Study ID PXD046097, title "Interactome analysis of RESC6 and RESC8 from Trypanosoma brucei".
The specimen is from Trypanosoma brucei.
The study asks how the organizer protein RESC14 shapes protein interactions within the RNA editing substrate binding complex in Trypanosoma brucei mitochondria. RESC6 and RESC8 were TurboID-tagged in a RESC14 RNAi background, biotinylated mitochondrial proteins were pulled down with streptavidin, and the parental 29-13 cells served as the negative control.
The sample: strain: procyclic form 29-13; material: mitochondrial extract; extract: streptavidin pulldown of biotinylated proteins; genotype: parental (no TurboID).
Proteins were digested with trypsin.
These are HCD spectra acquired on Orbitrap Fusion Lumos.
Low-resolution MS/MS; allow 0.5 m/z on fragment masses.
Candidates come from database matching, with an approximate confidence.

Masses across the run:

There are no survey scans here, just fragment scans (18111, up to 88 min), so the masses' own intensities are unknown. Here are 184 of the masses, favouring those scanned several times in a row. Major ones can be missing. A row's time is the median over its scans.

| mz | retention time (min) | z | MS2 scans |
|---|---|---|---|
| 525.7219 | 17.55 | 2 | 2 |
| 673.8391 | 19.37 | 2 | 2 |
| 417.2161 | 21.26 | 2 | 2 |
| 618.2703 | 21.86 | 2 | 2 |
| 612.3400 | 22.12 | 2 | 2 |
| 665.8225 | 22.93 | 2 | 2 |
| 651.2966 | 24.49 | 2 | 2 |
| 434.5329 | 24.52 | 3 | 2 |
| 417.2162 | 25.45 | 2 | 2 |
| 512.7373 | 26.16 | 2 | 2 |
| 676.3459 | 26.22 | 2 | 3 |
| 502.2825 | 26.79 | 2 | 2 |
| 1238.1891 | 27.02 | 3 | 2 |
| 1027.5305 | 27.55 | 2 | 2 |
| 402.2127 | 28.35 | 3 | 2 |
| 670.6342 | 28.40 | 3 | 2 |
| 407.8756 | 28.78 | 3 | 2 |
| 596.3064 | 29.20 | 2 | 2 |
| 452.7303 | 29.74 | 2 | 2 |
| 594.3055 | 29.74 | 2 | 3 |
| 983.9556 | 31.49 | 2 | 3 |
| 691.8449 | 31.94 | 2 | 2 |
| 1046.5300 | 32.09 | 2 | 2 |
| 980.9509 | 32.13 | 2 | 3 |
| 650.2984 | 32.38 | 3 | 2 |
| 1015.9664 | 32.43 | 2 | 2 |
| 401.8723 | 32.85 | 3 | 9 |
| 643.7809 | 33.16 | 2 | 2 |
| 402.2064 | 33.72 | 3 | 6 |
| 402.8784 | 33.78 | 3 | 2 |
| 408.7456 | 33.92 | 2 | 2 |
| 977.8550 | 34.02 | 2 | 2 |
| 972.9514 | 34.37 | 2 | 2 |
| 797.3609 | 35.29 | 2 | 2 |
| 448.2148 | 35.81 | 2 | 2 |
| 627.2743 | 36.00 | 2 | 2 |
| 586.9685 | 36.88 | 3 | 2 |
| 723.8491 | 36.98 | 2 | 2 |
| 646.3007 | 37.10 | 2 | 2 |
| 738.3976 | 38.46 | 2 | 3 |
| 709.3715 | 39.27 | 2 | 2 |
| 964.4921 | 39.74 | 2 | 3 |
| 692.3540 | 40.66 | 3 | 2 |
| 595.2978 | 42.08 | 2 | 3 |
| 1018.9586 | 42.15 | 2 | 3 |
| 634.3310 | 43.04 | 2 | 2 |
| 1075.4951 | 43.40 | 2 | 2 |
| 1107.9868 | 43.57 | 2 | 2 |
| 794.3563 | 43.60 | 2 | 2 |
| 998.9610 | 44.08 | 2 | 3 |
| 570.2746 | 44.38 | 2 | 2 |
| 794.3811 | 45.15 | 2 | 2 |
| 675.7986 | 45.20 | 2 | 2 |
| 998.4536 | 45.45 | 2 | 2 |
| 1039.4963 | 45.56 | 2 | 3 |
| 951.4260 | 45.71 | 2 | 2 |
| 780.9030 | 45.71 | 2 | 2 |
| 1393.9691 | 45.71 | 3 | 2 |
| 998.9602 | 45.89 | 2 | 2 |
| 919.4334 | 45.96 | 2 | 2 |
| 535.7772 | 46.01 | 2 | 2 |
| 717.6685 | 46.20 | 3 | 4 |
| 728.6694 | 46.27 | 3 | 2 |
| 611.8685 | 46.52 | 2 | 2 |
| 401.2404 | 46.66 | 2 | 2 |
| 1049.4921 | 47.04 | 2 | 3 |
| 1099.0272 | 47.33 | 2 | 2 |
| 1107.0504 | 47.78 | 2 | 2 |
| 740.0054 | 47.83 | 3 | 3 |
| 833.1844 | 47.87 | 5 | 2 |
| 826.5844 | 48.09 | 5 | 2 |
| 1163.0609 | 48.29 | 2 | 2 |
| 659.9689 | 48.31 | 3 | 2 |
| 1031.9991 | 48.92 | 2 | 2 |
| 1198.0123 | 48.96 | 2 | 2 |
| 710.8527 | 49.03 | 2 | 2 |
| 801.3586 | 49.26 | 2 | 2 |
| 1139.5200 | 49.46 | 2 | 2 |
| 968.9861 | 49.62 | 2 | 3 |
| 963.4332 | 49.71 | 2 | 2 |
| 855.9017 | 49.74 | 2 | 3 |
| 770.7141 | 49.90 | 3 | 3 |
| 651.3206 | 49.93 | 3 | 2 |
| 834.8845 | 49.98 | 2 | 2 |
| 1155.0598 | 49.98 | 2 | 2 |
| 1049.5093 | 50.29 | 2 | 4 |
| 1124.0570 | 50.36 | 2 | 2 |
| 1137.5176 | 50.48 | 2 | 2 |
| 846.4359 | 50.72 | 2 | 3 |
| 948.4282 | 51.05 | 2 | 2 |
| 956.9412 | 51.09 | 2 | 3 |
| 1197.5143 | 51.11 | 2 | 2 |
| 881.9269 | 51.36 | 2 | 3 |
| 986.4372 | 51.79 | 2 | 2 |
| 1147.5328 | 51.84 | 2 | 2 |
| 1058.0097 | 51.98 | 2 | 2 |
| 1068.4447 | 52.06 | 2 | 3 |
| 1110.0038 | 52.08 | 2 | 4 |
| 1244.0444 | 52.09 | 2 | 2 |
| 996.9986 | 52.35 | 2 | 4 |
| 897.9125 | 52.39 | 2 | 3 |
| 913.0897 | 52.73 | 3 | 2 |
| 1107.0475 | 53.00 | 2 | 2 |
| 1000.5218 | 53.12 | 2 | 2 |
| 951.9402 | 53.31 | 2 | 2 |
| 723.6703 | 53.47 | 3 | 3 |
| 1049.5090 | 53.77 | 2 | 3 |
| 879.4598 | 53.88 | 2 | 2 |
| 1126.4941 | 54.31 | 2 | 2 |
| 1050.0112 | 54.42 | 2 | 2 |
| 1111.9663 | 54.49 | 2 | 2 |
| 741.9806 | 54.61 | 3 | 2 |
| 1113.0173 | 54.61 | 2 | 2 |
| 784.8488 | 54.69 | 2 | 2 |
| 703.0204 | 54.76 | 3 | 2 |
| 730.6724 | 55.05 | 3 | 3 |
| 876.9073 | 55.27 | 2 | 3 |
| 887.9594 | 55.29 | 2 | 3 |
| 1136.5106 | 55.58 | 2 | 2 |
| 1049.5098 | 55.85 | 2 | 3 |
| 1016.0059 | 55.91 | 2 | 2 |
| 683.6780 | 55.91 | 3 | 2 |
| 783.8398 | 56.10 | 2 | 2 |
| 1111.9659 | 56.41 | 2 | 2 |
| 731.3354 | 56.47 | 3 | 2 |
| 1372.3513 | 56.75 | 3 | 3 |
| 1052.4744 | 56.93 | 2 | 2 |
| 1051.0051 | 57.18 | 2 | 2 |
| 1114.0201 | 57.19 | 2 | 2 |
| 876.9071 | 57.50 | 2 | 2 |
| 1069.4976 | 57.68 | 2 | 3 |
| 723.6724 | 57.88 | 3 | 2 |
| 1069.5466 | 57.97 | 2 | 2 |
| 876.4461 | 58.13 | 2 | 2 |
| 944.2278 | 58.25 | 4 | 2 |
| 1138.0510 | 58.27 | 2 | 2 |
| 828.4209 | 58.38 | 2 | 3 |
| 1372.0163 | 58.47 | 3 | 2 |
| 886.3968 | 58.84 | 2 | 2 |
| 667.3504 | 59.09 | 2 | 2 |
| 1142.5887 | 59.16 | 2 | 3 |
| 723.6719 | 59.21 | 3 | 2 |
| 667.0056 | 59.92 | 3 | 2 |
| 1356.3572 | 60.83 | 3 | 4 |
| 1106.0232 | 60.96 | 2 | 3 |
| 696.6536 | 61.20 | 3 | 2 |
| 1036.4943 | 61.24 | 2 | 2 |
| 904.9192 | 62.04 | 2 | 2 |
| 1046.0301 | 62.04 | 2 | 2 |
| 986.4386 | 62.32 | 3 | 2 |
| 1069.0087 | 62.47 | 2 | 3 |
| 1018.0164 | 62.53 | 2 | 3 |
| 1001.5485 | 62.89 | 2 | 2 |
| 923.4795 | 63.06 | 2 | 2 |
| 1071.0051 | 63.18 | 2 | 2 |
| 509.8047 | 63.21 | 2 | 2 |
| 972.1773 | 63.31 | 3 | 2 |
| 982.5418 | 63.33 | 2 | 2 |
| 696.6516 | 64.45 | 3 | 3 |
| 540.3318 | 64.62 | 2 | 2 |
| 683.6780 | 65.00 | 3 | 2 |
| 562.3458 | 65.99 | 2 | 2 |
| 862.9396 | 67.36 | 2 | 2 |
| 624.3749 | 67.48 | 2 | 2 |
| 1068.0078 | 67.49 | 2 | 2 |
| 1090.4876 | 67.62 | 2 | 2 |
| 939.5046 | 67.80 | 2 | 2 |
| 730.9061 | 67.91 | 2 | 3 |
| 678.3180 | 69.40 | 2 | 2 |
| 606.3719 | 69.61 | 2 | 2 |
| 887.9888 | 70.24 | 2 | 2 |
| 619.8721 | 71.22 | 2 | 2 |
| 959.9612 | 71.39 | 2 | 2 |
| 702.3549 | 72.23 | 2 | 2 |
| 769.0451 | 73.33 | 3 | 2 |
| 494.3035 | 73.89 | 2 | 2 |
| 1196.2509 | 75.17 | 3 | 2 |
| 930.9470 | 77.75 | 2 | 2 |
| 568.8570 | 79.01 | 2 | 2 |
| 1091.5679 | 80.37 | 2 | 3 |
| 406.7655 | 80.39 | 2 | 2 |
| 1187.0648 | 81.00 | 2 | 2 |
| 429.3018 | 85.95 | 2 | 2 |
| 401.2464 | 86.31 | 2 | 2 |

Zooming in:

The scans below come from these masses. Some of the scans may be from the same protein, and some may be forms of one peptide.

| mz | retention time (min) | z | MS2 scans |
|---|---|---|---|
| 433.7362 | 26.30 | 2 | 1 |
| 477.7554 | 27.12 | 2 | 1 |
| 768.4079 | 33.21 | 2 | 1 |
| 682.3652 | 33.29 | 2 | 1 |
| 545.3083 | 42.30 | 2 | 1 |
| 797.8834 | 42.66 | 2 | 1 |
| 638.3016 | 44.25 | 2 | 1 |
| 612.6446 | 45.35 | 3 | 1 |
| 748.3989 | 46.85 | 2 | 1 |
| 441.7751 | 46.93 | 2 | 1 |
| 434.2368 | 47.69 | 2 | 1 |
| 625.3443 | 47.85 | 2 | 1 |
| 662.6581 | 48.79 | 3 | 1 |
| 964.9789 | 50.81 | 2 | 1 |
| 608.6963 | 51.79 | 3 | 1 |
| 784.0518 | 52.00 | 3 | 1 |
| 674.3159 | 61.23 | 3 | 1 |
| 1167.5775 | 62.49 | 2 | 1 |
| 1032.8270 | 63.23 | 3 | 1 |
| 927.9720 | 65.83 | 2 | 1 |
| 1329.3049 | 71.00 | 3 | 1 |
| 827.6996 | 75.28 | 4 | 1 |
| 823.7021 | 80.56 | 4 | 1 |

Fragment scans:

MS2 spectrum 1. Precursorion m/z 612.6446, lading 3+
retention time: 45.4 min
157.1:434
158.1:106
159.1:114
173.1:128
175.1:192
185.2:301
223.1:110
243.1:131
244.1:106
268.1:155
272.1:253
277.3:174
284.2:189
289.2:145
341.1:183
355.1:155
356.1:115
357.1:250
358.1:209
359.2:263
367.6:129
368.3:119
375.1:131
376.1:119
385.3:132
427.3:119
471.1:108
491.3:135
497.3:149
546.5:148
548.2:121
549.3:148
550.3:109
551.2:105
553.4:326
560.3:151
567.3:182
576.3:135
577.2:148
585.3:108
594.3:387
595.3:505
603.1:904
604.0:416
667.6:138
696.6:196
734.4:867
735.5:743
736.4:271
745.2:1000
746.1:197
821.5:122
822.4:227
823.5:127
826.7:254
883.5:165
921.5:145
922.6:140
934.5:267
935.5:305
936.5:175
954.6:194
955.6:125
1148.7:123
Assignment: AIYPGWGHASENPALPR (99%)
Protein: Acetyl-CoA carboxylase, putative (Tb08.10K10.720, Q57YR7)
Fragment matches: a2 or y1-H2O 157.1, imm. W 159.1, y1 175.1, b2 185.2, y2 272.1, y5++ 277.3, y3-NH3 368.3, y3 385.3, b4-H2O 427.3, y14+++ 497.3, y10++ 546.5, y5 553.4, b11-H2O++ 576.3, b11++ 585.3, y13++ 696.6, y14++ 745.2, b16-H2O++ 822.4, y15++ 826.7, y8 883.5, y9 954.6, y9 13C 955.6, y11 1148.7

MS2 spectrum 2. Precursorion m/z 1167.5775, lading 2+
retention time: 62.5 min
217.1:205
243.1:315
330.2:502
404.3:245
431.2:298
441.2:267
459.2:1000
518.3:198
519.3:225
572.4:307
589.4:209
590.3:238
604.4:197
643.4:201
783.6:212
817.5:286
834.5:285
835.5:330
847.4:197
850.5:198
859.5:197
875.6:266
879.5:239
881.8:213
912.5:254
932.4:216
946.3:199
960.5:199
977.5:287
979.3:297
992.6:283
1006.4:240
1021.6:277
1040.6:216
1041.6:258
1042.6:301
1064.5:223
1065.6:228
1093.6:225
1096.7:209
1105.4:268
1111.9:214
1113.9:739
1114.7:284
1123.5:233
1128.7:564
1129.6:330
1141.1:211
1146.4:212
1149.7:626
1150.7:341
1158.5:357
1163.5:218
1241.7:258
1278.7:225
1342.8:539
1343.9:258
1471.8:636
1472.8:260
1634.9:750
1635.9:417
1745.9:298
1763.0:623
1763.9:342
Assignment: TDLEIQYETLSEEMTYLKK (99%)
Fragment matches: b2 217.1, b3 330.2, a4 431.2, b4-H2O 441.2, b4 459.2, b5 572.4, y6 783.6, a7 835.5, y7 912.5, b8 992.6, y8 1041.6, a9 1065.6, b9 1093.6, y9 1128.7, y9 13C 1129.6, prec-H2O++ 1158.5, y10 1241.7, y11 1342.8, y11 13C 1343.9, y12 1471.8, y12 13C 1472.8, y13 1634.9, y13 13C 1635.9, y14-NH3 1745.9, y14 1763.0, y14 13C 1763.9

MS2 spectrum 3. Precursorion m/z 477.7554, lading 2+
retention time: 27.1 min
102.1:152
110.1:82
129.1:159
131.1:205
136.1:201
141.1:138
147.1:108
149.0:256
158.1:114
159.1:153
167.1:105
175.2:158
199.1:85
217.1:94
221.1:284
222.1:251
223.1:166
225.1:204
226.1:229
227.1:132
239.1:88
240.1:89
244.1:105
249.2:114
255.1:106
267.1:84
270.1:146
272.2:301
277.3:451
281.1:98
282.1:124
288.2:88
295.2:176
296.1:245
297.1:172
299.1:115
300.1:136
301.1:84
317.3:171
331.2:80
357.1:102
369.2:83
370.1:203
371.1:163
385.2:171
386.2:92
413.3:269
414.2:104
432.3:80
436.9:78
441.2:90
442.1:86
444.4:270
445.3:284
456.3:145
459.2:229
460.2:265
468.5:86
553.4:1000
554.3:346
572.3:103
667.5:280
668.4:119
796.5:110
Against scan 1, this peptide measures about 881.42 Da lighter. The peaks in common include that scan's y1, y2, y3, y5 and y5++.
Assignment: ASENPALPR (99%)
Protein: Acetyl-CoA carboxylase, putative (Tb08.10K10.720, Q57YR7)
Fragment matches: a2 131.1, b2-H2O 141.1, y1-NH3 158.1, b2 159.1, y1 175.2, b3-H2O 270.1, y2 272.2, y5++ 277.3, b3 288.2, y3 385.2, y4 456.3, y5 553.4, y5 13C 554.3, y6 667.5, y6 13C 668.4, y7 796.5

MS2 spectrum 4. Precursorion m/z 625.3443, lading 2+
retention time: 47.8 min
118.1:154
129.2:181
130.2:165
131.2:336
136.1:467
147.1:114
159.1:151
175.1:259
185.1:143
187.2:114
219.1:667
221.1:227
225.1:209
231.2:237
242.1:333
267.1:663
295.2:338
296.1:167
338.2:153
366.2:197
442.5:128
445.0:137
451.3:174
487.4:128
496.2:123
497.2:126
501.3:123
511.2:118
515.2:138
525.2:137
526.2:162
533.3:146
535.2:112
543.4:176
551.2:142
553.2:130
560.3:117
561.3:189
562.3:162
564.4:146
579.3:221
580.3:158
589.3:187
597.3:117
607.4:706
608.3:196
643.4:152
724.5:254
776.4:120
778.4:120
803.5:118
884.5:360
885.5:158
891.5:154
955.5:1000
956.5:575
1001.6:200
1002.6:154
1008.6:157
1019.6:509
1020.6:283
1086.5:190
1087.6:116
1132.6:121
Assignment: IQVEHPVSELV (99%)
Protein: Acetyl-CoA carboxylase, putative (Tb08.10K10.720, Q57YR7)
Fragment matches: y1 118.1, b2-NH3 225.1, y2 231.2, b2 242.1, b5-H2O 589.3, b5 607.4, b5 13C 608.3, y6 643.4, b7 803.5, y8-H2O 891.5, b9-H2O 1001.6, y9 1008.6, b9 1019.6, b9 13C 1020.6, b10 1132.6

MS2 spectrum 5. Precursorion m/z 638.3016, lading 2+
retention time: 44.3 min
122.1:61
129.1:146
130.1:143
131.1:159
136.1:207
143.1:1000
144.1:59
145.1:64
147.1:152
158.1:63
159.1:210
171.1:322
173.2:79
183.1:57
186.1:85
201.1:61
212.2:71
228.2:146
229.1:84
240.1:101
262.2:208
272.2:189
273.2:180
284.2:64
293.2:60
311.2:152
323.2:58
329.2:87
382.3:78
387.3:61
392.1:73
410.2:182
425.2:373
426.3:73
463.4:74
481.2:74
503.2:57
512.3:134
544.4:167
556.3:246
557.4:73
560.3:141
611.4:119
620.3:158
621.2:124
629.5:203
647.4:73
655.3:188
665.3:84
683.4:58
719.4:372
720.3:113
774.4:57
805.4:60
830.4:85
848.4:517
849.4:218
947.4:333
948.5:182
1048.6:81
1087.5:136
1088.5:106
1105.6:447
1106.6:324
Assignment: GLGTVEYMYDK (99%)
Protein: Acetyl-CoA carboxylase, putative (Tb08.10K10.720, Q57YR7)
Fragment matches: y1-H2O 129.1, imm. Y 136.1, a2 143.1, y1 147.1, b2 171.1, b3 228.2, y2 262.2, b4-H2O 311.2, b4 329.2, b5-H2O 410.2, y3 425.2, y3 13C 426.3, y9-H2O++ 544.4, y4 556.3, prec-H2O++ 629.5, y5 719.4, y6-H2O 830.4, y6 848.4, y6 13C 849.4, y7 947.4, y7 13C 948.5, y8 1048.6, y9-H2O 1087.5, y9 1105.6, y9 13C 1106.6

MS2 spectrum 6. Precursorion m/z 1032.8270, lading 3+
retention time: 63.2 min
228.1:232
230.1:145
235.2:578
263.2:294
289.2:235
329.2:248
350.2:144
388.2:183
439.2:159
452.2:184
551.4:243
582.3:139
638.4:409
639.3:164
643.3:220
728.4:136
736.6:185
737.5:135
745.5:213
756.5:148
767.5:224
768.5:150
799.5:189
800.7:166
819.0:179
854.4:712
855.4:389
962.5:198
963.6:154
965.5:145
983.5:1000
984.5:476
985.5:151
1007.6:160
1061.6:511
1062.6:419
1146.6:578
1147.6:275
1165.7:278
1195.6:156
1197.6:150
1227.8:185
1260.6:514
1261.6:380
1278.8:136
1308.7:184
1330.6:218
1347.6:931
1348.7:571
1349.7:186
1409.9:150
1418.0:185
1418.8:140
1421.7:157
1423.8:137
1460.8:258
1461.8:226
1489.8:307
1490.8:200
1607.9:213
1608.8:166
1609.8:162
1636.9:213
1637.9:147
Assignment: YVSFLSAGHVPTTEFLSNYESESYVNR (99%)
Protein: Acetyl-CoA carboxylase, putative (Tb08.10K10.720, Q57YR7)
Fragment matches: a2 235.2, b2 263.2, y2 289.2, b3 350.2, y3 388.2, y4 551.4, y5 638.4, y5 13C 639.3, b14-H2O++ 736.6, b14++ 745.5, y6 767.5, b15++ 819.0, y7 854.4, y7 13C 855.4, b9 962.5, b9 13C 963.6, y8-H2O 965.5, y8 983.5, y8 13C 984.5, b10 1061.6, b10 13C 1062.6, y9 1146.6, y9 13C 1147.6, y10 1260.6, y10 13C 1261.6, y11-NH3 1330.6, y11 1347.6, y11 13C 1348.7, y25++ 1418.0, y12 1460.8, b14 1489.8, b14 13C 1490.8, y13 1607.9, y13 13C 1608.8, b15 1636.9, b15 13C 1637.9

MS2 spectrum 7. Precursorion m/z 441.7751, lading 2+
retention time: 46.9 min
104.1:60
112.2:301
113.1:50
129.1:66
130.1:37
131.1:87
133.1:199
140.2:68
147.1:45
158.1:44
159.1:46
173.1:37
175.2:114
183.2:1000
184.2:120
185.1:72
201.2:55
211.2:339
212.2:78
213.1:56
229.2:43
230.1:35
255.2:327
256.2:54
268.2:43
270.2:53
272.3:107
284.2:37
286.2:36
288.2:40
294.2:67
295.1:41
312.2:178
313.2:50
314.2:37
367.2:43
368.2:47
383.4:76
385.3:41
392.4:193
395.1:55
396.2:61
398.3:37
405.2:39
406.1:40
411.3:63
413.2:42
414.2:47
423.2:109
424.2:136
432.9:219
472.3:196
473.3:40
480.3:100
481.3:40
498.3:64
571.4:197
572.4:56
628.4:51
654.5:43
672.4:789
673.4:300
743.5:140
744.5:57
Assignment: PIEALALR (75%) or NPRRAIR (20%)
Protein: Nucleoside-diphosphate kinase (Tb10.6k15.3460, Q38AP0), if the peptide is right
Fragment matches (best match): y1-NH3 158.1, y1 175.2, a2 183.2, b2 211.2, y5++ 272.3, y2 288.2, a3 312.2, b4 411.3, prec-H2O++ 432.9, y4 472.3, y4 13C 473.3, y6-H2O 654.5, y6 672.4, y6 13C 673.4

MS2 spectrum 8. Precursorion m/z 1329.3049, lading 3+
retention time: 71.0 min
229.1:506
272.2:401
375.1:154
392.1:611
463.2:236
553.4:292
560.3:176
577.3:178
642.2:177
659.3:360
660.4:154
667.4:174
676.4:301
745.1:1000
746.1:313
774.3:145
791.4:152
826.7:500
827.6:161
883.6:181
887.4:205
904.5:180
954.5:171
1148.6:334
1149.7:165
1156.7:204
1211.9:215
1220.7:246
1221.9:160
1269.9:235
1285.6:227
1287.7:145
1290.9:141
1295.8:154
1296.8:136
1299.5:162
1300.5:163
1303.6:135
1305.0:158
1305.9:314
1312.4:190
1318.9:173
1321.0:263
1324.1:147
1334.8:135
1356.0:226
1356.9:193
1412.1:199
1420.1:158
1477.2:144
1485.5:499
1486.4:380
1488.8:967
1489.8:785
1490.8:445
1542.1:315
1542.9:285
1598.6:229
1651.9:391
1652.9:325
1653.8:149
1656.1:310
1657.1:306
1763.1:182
Relative to scan 1, the neutral mass is about 2149.98 Da heavier. Shared peaks include that scan's y2, y5, y8, y9, y14++ and y15++.
Assignment: NNYANVDIIMQTAVQNSC(cam)NAIYPGWGHASENPALPR (90%)
Protein: Acetyl-CoA carboxylase, putative (Tb08.10K10.720, Q57YR7)
Fragment matches: b2 229.1, y2 272.2, b3-NH3 375.1, b3 392.1, b4 463.2, y5 553.4, b5-NH3 560.3, b5 577.3, b6-NH3 659.3, b6-NH3 13C 660.4, y6 667.4, b6 676.4, y14++ 745.1, b7-NH3 774.3, b7 791.4, y15++ 826.7, y8 883.6, b8-NH3 887.4, b8 904.5, y9 954.5, y11 or b10 1148.6, y23++ 1269.9, y24++ 1305.0, y12 1334.8, y25++ 1356.0, y26++ or b25++ 1420.1, y27++ 1485.5, y14 1488.8, y14 13C 1489.8, y28++ 1542.1, y29++ 1598.6, y15 1651.9, y15 13C 1652.9, y30++ 1656.1

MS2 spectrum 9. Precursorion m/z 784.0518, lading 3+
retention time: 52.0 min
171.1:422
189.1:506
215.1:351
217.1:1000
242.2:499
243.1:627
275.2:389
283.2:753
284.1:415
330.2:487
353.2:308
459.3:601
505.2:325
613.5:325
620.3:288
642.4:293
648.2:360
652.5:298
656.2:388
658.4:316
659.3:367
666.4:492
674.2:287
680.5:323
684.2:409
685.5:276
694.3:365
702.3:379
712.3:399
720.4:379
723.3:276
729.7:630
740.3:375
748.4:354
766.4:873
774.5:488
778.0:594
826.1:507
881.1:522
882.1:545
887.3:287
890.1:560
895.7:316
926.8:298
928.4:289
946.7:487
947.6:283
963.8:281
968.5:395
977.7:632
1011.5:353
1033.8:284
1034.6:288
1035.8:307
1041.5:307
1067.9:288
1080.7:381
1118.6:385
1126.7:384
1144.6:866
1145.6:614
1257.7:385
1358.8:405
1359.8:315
Against scan 2, the neutral mass is about 15.99 Da heavier. The peaks in common include that scan's b2, b3 and b4. Moved by the same mass: scan 2's y7 to 928.4, y9 to 1144.6, y10 to 1257.7, y11 to 1358.8.
Assignment: TDLEIQYETLSEEM(ox)TYLKK (99%)
Fragment matches: a2 189.1, b2 217.1, y2 275.2, b3 330.2, b4 459.3, y10-H2O++ 620.3, y5 652.5, y17+++ or b12++ 712.3, y13++ 826.1, y14++ 890.1, y7 928.4, y15++ 946.7, y17++ 1067.9, y9 1144.6, y9 13C 1145.6, y10 1257.7, y11 1358.8, y11 13C 1359.8

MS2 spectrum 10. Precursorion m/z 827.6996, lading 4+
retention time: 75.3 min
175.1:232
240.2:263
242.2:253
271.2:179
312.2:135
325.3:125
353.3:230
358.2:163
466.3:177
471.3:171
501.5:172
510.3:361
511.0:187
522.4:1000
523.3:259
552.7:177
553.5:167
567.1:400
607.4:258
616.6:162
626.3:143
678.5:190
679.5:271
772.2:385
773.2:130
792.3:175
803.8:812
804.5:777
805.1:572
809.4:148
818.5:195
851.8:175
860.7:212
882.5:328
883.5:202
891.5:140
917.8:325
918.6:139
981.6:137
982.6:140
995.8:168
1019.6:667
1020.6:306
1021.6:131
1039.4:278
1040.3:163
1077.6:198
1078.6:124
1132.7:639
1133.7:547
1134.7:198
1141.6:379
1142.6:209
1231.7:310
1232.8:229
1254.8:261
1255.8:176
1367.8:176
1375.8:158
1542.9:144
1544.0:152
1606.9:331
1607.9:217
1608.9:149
Against scan 4, this peptide measures about 2058.10 Da heavier. Recurring here: that scan's b2, b5, b9 and b10.
Assignment: IQVEHPVSELVSGVNLPAALLC(cam)VGM(ox)GVPLHR (99%)
Protein: Acetyl-CoA carboxylase, putative (Tb08.10K10.720, Q57YR7)
Fragment matches: y1 175.1, b2 242.2, y2 312.2, b9++ 510.3, y4 522.4, y4 13C 523.3, b10++ 567.1, b5 607.4, b11++ 616.6, y6 678.5, y15++ 803.8, b16++ 851.8, y16++ 860.7, y8 882.5, y8 13C 883.5, y17++ 917.8, y9 981.6, y19++ 995.8, b9 1019.6, b9 13C 1020.6, y20++ or b30-H2O+++ 1039.4, b10 1132.7, b10 13C 1133.7, y10 1141.6, y10 13C 1142.6, b11 1231.7, b11 13C 1232.8, y11 1254.8, y11 13C 1255.8, y12 1367.8, b13 1375.8, y15 1606.9, y15 13C 1607.9

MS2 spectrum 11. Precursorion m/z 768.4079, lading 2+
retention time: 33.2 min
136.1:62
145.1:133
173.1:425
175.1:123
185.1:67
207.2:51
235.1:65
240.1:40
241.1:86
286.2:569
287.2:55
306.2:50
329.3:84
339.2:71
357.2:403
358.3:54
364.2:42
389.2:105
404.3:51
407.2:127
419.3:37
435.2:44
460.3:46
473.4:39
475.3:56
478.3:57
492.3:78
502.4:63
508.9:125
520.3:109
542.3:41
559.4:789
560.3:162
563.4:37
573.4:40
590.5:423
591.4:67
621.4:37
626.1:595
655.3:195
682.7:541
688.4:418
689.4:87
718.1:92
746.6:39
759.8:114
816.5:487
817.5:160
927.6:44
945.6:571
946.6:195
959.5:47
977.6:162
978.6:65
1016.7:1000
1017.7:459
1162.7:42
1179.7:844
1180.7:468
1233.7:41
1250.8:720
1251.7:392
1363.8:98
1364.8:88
Assignment: TAIAYAEKEPSSLR (99%)
Protein: Acetyl-CoA carboxylase, putative (Tb08.10K10.720, Q57YR7)
Fragment matches: imm. Y 136.1, a2 145.1, b2 173.1, y1 175.1, b3 286.2, a4 329.3, b4-H2O 339.2, b4 357.2, y8++ 473.4, a5 492.3, b5-H2O 502.4, y9++ 508.9, b5 520.3, y5-NH3 542.3, y5 559.4, y5 13C 560.3, a6 563.4, b6-H2O 573.4, y10++ 590.5, b6 591.4, y11++ 626.1, y12++ 682.7, y6 688.4, y6 13C 689.4, y13++ 718.1, prec-H2O++ 759.8, y7 816.5, y7 13C 817.5, y8-H2O 927.6, y8 945.6, y8 13C 946.6, b9-H2O 959.5, b9 977.6, b9 13C 978.6, y9 1016.7, y9 13C 1017.7, y10-NH3 1162.7, y10 1179.7, y10 13C 1180.7, y11-NH3 1233.7, y11 1250.8, y11 13C 1251.7, y12 1363.8, y12 13C 1364.8

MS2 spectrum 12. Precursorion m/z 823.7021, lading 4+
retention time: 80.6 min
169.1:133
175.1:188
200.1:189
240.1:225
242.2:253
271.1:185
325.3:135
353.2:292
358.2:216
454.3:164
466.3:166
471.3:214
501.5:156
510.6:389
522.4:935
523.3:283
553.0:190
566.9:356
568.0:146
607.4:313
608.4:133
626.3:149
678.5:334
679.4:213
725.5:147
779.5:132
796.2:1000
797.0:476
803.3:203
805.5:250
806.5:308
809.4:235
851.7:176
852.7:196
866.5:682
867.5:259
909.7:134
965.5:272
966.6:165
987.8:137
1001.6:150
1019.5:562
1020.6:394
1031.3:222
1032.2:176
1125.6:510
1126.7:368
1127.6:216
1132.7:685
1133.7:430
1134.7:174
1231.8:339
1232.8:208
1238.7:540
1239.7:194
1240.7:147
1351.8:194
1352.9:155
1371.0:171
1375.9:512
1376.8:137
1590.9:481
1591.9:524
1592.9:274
Relative to scan 10, the neutral mass is about 15.99 Da lighter. Shared peaks include scan 10's b10, b10++, b11, b13, b16++, y1, y4 and y6. Shifted by that mass: that scan's y8 to 866.5, y9 to 965.5, y10 to 1125.6, y11 to 1238.7, y12 to 1351.8.
Assignment: IQVEHPVSELVSGVNLPAALLC(cam)VGMGVPLHR (99%)
Protein: Acetyl-CoA carboxylase, putative (Tb08.10K10.720, Q57YR7)
Fragment matches: y1 175.1, b2 242.2, b9++ 510.6, y4 522.4, y4 13C 523.3, b10++ 566.9, b5 607.4, b5 13C 608.4, y6 678.5, y15++ 796.2, y7 809.4, b16++ 851.7, y16++ 852.7, y8 866.5, y8 13C 867.5, y17++ 909.7, y9 965.5, y9 13C 966.6, y19++ 987.8, b9-H2O 1001.6, b9 1019.5, b9 13C 1020.6, y20++ 1031.3, y10 1125.6, y10 13C 1126.7, b10 1132.7, b10 13C 1133.7, b11 1231.8, b11 13C 1232.8, y11 1238.7, y11 13C 1239.7, y12 1351.8, y12 13C 1352.9, b13 1375.9, b13 13C 1376.8, y15 1590.9, y15 13C 1591.9

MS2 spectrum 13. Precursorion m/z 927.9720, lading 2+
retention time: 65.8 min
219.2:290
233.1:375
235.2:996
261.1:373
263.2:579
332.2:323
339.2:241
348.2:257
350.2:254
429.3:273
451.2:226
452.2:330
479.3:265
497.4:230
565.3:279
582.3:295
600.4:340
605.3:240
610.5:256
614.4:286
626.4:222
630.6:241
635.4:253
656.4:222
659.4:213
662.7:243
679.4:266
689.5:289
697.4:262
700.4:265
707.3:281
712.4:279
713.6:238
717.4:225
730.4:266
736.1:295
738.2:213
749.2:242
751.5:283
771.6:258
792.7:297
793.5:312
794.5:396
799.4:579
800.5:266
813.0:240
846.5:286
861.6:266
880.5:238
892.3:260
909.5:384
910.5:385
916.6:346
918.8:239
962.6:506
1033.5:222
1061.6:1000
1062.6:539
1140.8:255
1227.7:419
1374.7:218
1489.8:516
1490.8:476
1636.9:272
Against scan 6, the neutral mass is about 1241.53 Da lighter. Shared peaks include that scan's b2, b3, b9, b10, b14 and b15. Moved by the same mass: scan 6's y12 to 219.2 (y2 here).
Assignment: YVSFLSAGHVPTTEFLS (99%)
Protein: Acetyl-CoA carboxylase, putative (Tb08.10K10.720, Q57YR7)
Fragment matches: y2 219.2, a2 235.2, b2 263.2, b3-H2O 332.2, y3-H2O 348.2, b3 350.2, b4-H2O 479.3, b4 497.4, a5 582.3, y12-H2O++ 614.4, b6-H2O or y6-H2O 679.4, y6 or b6 697.4, y7 794.5, y16++ 846.5, b9 962.6, b10 1061.6, b10 13C 1062.6, b14 1489.8, b14 13C 1490.8, b15 1636.9

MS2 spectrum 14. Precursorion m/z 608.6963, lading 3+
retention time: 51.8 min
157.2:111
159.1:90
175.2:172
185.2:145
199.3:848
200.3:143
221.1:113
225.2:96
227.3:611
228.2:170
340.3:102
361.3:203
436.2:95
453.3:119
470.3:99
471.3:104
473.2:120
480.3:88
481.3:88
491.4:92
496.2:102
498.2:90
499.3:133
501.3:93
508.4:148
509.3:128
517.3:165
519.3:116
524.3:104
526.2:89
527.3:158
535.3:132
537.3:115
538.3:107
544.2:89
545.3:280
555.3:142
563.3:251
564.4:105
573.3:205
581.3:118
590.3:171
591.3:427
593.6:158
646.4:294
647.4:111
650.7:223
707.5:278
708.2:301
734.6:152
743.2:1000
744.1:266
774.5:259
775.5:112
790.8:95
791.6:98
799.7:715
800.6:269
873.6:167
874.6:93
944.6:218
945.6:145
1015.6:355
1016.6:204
Assignment: LLIANNGLAAVKGIDSVR (99%)
Protein: Acetyl-CoA carboxylase, putative (Tb08.10K10.720, Q57YR7)
Fragment matches: y1-H2O 157.2, y1 175.2, a2 199.3, b2 227.3, b3 340.3, y3 361.3, y10++ or b5-NH3 508.4, y12++ 593.6, y6 646.4, y6 13C 647.4, y13++ 650.7, y14++ 707.5, y15++ 743.2, y7 774.5, y7 13C 775.5, y16++ 799.7, y8 873.6, y8 13C 874.6, y9 944.6, y9 13C 945.6, y10 1015.6, y10 13C 1016.6

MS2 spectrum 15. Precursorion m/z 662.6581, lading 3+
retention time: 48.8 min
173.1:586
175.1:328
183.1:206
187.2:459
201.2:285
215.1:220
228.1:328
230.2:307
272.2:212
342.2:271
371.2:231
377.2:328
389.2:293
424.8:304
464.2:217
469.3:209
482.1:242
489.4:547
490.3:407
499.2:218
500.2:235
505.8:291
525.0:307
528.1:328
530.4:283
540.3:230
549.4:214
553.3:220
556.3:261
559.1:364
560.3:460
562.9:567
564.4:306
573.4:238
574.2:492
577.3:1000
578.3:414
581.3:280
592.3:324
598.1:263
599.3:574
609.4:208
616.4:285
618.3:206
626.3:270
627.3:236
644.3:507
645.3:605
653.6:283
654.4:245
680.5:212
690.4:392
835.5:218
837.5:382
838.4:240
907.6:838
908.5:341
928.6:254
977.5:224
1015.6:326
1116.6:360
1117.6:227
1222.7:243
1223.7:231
Assignment: ATPEDLHANAEFISLSDR (99%)
Protein: Acetyl-CoA carboxylase, putative (Tb08.10K10.720, Q57YR7)
Fragment matches: b2 173.1, y1 175.1, y2-H2O 272.2, a4 371.2, y3 377.2, y4 490.3, y15+++ 573.4, y5 577.3, y5 13C 578.3, b6-H2O 609.4, y12++ 680.5, y6 690.4, b8 835.5, y7 837.5, y7 13C 838.4, y16++ 907.6, y11 1222.7, y11 13C 1223.7

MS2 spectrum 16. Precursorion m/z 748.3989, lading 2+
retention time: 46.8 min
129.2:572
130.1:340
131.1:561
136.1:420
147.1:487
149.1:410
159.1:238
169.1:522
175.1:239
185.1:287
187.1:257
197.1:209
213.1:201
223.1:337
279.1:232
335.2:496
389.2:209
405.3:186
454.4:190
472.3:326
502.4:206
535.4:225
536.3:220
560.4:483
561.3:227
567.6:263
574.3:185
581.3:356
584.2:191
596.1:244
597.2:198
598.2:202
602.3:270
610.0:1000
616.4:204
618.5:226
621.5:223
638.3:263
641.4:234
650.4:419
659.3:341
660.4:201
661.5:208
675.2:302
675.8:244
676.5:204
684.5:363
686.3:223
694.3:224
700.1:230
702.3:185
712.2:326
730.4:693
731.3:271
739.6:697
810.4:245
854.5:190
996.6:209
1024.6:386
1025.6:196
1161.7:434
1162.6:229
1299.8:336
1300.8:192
Assignment: PVTTMRPQLHGMK (99%)
Protein: Acetyl-CoA carboxylase, putative (Tb08.10K10.720, Q57YR7)
Fragment matches: y1-H2O 129.2, y1 147.1, a2 169.1, b2 197.1, y3 335.2, y4-H2O 454.4, y4 472.3, a5 502.4, b10++ 581.3, b11++ 610.0, y11-H2O++ 641.4, y11++ 650.4, b6 686.3, y12++ 700.1, prec-H2O++ 739.6, y7 810.4, b9 1024.6, b9 13C 1025.6, b10 1161.7, b10 13C 1162.6, y11 1299.8, y11 13C 1300.8

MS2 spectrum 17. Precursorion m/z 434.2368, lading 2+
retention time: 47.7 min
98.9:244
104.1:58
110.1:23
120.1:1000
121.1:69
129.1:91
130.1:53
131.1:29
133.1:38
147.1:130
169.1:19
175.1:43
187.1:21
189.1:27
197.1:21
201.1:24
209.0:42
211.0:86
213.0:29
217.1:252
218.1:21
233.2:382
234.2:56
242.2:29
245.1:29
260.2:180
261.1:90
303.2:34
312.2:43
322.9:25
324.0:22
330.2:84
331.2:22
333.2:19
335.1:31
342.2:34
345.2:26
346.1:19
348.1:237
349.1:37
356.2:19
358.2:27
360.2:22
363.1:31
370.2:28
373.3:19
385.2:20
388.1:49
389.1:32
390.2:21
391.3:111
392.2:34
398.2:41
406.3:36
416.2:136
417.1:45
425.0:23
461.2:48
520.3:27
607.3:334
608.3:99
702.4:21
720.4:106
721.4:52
Assignment: M(ox)LSLM(ox)LK (99%)
Protein: Neurobeachin/beige protein, putative (Tb10.70.0690, Q38AZ1)
Fragment matches: a1 120.1, y1-H2O 129.1, y1 147.1, a2 233.2, y2-H2O 242.2, y2 260.2, b2 261.1, b3-H2O 330.2, b3 348.1, b4 461.2, y4 520.3, y5 607.3, y6-H2O 702.4, y6 720.4

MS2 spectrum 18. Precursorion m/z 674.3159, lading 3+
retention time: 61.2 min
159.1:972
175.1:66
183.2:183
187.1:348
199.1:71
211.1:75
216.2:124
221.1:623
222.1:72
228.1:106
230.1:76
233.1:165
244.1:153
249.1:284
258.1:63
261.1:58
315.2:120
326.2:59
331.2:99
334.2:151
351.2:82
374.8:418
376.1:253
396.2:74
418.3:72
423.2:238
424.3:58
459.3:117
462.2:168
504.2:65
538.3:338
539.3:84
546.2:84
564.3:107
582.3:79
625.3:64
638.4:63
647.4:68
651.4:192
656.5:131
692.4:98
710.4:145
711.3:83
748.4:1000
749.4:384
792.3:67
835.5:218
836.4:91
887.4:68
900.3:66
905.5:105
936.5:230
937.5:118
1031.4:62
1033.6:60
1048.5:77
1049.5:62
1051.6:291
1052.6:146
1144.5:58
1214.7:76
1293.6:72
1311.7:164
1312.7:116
Assignment: TFFGEQPYDTSPIDFTR (99%)
Protein: Acetyl-CoA carboxylase, putative (Tb08.10K10.720, Q57YR7)
Fragment matches: y1 175.1, a2 221.1, b2 249.1, y2-H2O 258.1, y5++ 326.2, y6++ 374.8, b3 396.2, y7++ 418.3, y3 423.2, y3 13C 424.3, y4 538.3, y4 13C 539.3, b5-H2O 564.3, b5 582.3, y11-H2O++ 647.4, y5 651.4, y11++ 656.5, b6-H2O 692.4, b6 710.4, b6 13C 711.3, y6 748.4, y6 13C 749.4, y7 835.5, y7 13C 836.4, y8 936.5, y8 13C 937.5, y9-H2O 1033.6, y9 1051.6, y9 13C 1052.6, y10 1214.7, y11-H2O 1293.6, y11 1311.7, y11 13C 1312.7

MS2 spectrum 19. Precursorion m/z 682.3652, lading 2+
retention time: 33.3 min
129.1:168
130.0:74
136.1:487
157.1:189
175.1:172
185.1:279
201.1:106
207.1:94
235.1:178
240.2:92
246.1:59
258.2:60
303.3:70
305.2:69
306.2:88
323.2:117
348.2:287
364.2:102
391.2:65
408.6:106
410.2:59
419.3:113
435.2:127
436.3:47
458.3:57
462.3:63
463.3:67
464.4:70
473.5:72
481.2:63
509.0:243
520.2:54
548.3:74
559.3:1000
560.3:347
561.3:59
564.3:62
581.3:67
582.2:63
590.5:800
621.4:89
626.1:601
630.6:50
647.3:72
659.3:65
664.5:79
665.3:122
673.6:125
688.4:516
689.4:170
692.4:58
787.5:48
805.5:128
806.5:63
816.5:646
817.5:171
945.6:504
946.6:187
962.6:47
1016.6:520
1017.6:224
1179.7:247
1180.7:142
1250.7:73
Relative to scan 11, the neutral mass is about 172.09 Da lighter. The peaks in common include that scan's y8, y8++, y9, y9++, y10, y10++, y11 and y11++. Moved by the same mass: that scan's b4 to 185.1 (b2 here), b5 to 348.2 (b3 here), b6 to 419.3 (b4 here), b9 to 805.5 (b7 here).
Assignment: IAYAEKEPSSLR (99%)
Protein: Acetyl-CoA carboxylase, putative (Tb08.10K10.720, Q57YR7)
Fragment matches: imm. Y 136.1, a2 or y1-H2O 157.1, y1 175.1, b2 185.1, b3 348.2, a4 391.2, y7++ 408.6, b4 419.3, y4 462.3, y8-H2O++ 464.4, y8++ 473.5, y9++ 509.0, b5 548.3, y5 559.3, y5 13C 560.3, y10-H2O++ 581.3, y10++ 590.5, y11++ 626.1, b6-NH3 659.3, prec-H2O++ 673.6, y6 688.4, y6 13C 689.4, b7-H2O 787.5, b7 805.5, b7 13C 806.5, y7 816.5, y7 13C 817.5, y8 945.6, y8 13C 946.6, y9 1016.6, y9 13C 1017.6, y10 1179.7, y10 13C 1180.7, y11 1250.7

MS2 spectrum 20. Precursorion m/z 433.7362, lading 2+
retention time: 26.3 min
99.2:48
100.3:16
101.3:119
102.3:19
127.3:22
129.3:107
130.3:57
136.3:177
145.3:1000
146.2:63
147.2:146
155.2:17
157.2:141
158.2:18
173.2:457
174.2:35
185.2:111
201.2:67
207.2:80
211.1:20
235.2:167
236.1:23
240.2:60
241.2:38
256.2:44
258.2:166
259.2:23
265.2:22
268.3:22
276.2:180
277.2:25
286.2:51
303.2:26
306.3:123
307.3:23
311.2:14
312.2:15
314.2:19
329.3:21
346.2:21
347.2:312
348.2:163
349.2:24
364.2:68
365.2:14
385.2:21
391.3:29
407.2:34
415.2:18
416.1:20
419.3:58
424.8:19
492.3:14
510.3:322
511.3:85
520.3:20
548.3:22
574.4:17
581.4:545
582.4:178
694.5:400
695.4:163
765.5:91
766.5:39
Relative to scan 11, the neutral mass is about 669.34 Da lighter. The peaks in common include scan 11's b2, b3 and b5. Shifted by that mass: that scan's y7 to 147.2 (y1 here), y8 to 276.2 (y2 here), y9 to 347.2 (y3 here), y10 to 510.3 (y4 here), y11 to 581.4 (y5 here).
Assignment: TAIAYAEK (99%)
Protein: Acetyl-CoA carboxylase, putative (Tb08.10K10.720, Q57YR7)
Fragment matches: imm. Y 136.3, a2 145.3, y1 147.2, b2-H2O 155.2, b2 173.2, a3 or y2-H2O 258.2, b3-H2O 268.3, y2 276.2, b3 286.2, y3 347.2, y4 510.3, y4 13C 511.3, b5 520.3, y5 581.4, y5 13C 582.4, y6 694.5, y6 13C 695.4, y7 765.5, y7 13C 766.5

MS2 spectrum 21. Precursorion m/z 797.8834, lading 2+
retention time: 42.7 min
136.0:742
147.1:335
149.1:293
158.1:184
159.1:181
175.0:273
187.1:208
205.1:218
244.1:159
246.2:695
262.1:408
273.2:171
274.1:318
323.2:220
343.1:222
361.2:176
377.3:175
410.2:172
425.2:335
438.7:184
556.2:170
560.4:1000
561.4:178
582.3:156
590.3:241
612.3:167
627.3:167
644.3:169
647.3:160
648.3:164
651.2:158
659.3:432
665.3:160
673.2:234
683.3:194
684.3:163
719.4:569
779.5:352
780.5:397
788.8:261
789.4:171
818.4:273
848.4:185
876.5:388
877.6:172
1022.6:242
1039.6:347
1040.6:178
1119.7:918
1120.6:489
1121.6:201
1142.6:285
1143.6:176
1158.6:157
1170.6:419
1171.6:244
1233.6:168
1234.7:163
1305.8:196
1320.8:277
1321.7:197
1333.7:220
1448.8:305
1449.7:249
Compared with scan 5, this peptide measures about 319.16 Da heavier. Recurring here: scan 5's y1, y2, y3, y4, y5 and y6. Shifted by that mass: scan 5's b4 to 648.3 (b6 here).
Assignment: YRGLGTVEYMYDK (99%)
Protein: Acetyl-CoA carboxylase, putative (Tb08.10K10.720, Q57YR7)
Fragment matches: y1 147.1, y2-H2O 244.1, y2 262.1, b3 377.3, y3 425.2, y4 556.2, b6 648.3, y5 719.4, prec-H2O++ 788.8, y6 848.4, b8 876.5, b8 13C 877.6, b9-NH3 1022.6, b9 1039.6, b9 13C 1040.6, a10 1142.6, b10 1170.6, b10 13C 1171.6, b11 1333.7, b12 1448.8, b12 13C 1449.7

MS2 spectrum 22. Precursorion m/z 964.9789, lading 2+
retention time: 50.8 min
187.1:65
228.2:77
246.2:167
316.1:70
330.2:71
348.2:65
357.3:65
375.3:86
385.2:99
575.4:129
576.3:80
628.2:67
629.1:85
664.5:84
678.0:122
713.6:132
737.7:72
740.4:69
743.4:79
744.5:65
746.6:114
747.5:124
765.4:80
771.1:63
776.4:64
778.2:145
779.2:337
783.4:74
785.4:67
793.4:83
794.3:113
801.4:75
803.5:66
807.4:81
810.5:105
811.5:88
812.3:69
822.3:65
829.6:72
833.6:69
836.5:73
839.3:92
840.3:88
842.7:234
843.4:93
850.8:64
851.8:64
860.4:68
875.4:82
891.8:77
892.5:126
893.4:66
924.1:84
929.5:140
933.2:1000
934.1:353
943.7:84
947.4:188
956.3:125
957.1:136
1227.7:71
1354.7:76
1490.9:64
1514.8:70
Assignment: KEDVRDM(ox)FFAVAEEVK (99%)
Protein: Acetyl-CoA carboxylase, putative (Tb08.10K10.720, Q57YR7)
Fragment matches: y2-H2O 228.2, y2 246.2, y3-H2O 357.3, y3 375.3, y5 575.4, b11++ 678.0, b12++ 713.6, b6 743.4, b13++ 778.2, y13++ 779.2, y14++ 836.5, b14++ 842.7, y8-NH3 875.4, y8 892.5, y8 13C 893.4, prec-H2O++ 956.3, a10 1227.7, b11 1354.7

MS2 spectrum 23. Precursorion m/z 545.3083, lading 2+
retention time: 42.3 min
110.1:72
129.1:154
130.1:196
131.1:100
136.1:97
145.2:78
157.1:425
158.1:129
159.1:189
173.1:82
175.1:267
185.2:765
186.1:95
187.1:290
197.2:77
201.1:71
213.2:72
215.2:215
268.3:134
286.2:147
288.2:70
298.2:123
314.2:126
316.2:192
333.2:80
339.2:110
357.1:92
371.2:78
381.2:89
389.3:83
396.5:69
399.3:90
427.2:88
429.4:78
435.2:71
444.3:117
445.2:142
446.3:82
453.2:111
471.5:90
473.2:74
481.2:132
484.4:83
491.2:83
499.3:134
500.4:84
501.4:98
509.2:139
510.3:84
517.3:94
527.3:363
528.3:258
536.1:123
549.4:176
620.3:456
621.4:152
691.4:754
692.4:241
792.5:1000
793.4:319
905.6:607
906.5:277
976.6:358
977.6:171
Assignment: IALTAAC(cam)TLR (99%)
Protein: Acetyl-CoA carboxylase, putative (Tb08.10K10.720, Q57YR7)
Fragment matches: a2 157.1, y1 175.1, b2 185.2, y2 288.2, b3 298.2, b4-H2O 381.2, y3 389.3, b4 399.3, y4 549.4, y5 620.3, y5 13C 621.4, y6 691.4, y6 13C 692.4, y7 792.5, y7 13C 793.4, y8 905.6, y8 13C 906.5, y9 976.6, y9 13C 977.6

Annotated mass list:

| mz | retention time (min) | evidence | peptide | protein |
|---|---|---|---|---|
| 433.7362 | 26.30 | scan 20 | TAIAYAEK | Tb08.10K10.720 |
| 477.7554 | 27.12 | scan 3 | ASENPALPR | Tb08.10K10.720 |
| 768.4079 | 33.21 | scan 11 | TAIAYAEKEPSSLR | Tb08.10K10.720 |
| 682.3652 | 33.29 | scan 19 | IAYAEKEPSSLR | Tb08.10K10.720 |
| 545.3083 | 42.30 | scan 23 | IALTAAC(cam)TLR | Tb08.10K10.720 |
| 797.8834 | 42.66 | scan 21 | YRGLGTVEYMYDK | Tb08.10K10.720 |
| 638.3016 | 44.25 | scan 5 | GLGTVEYMYDK | Tb08.10K10.720 |
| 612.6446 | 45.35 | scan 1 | AIYPGWGHASENPALPR | Tb08.10K10.720 |
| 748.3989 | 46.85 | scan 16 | PVTTMRPQLHGMK | Tb08.10K10.720 |
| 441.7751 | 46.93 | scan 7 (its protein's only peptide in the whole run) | PIEALALR (uncertain) | Nucleoside-diphosphate kinase (Q38AP0), if the peptide is right (rests on one peptide) |
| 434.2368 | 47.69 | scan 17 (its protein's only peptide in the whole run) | M(ox)LSLM(ox)LK | Neurobeachin/beige protein, putative (Q38AZ1) (rests on one peptide) |
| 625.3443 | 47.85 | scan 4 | IQVEHPVSELV | Tb08.10K10.720 |
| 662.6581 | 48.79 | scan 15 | ATPEDLHANAEFISLSDR | Tb08.10K10.720 |
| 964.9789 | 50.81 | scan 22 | KEDVRDM(ox)FFAVAEEVK | Tb08.10K10.720 |
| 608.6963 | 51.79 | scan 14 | LLIANNGLAAVKGIDSVR | Tb08.10K10.720 |
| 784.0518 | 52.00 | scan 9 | TDLEIQYETLSEEM(ox)TYLKK | - |
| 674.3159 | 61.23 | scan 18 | TFFGEQPYDTSPIDFTR | Tb08.10K10.720 |
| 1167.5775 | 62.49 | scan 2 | TDLEIQYETLSEEMTYLKK | - |
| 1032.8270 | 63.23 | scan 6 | YVSFLSAGHVPTTEFLSNYESESYVNR | Tb08.10K10.720 |
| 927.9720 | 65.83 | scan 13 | YVSFLSAGHVPTTEFLS | Tb08.10K10.720 |
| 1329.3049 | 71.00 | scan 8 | NNYANVDIIMQTAVQNSC(cam)NAIYPGWGHASENPALPR | Tb08.10K10.720 |
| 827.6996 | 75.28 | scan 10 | IQVEHPVSELVSGVNLPAALLC(cam)VGM(ox)GVPLHR | Tb08.10K10.720 |
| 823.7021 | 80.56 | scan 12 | IQVEHPVSELVSGVNLPAALLC(cam)VGMGVPLHR | Tb08.10K10.720 |

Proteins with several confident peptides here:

- Scans 1, 3, 4, 5, 6, 8, 10, 11, 12, 13, 14, 15, 16, 18, 19, 20, 21, 22 and 23: 18 peptides of Acetyl-CoA carboxylase, putative (Tb08.10K10.720, Q57YR7). These scans cover residues 6-18, 33-50, 69-86, 97-132, 234-249, 324-336, 350-380, 386-402, 541-550, 562-588 and 633-646 of its 2181 residues.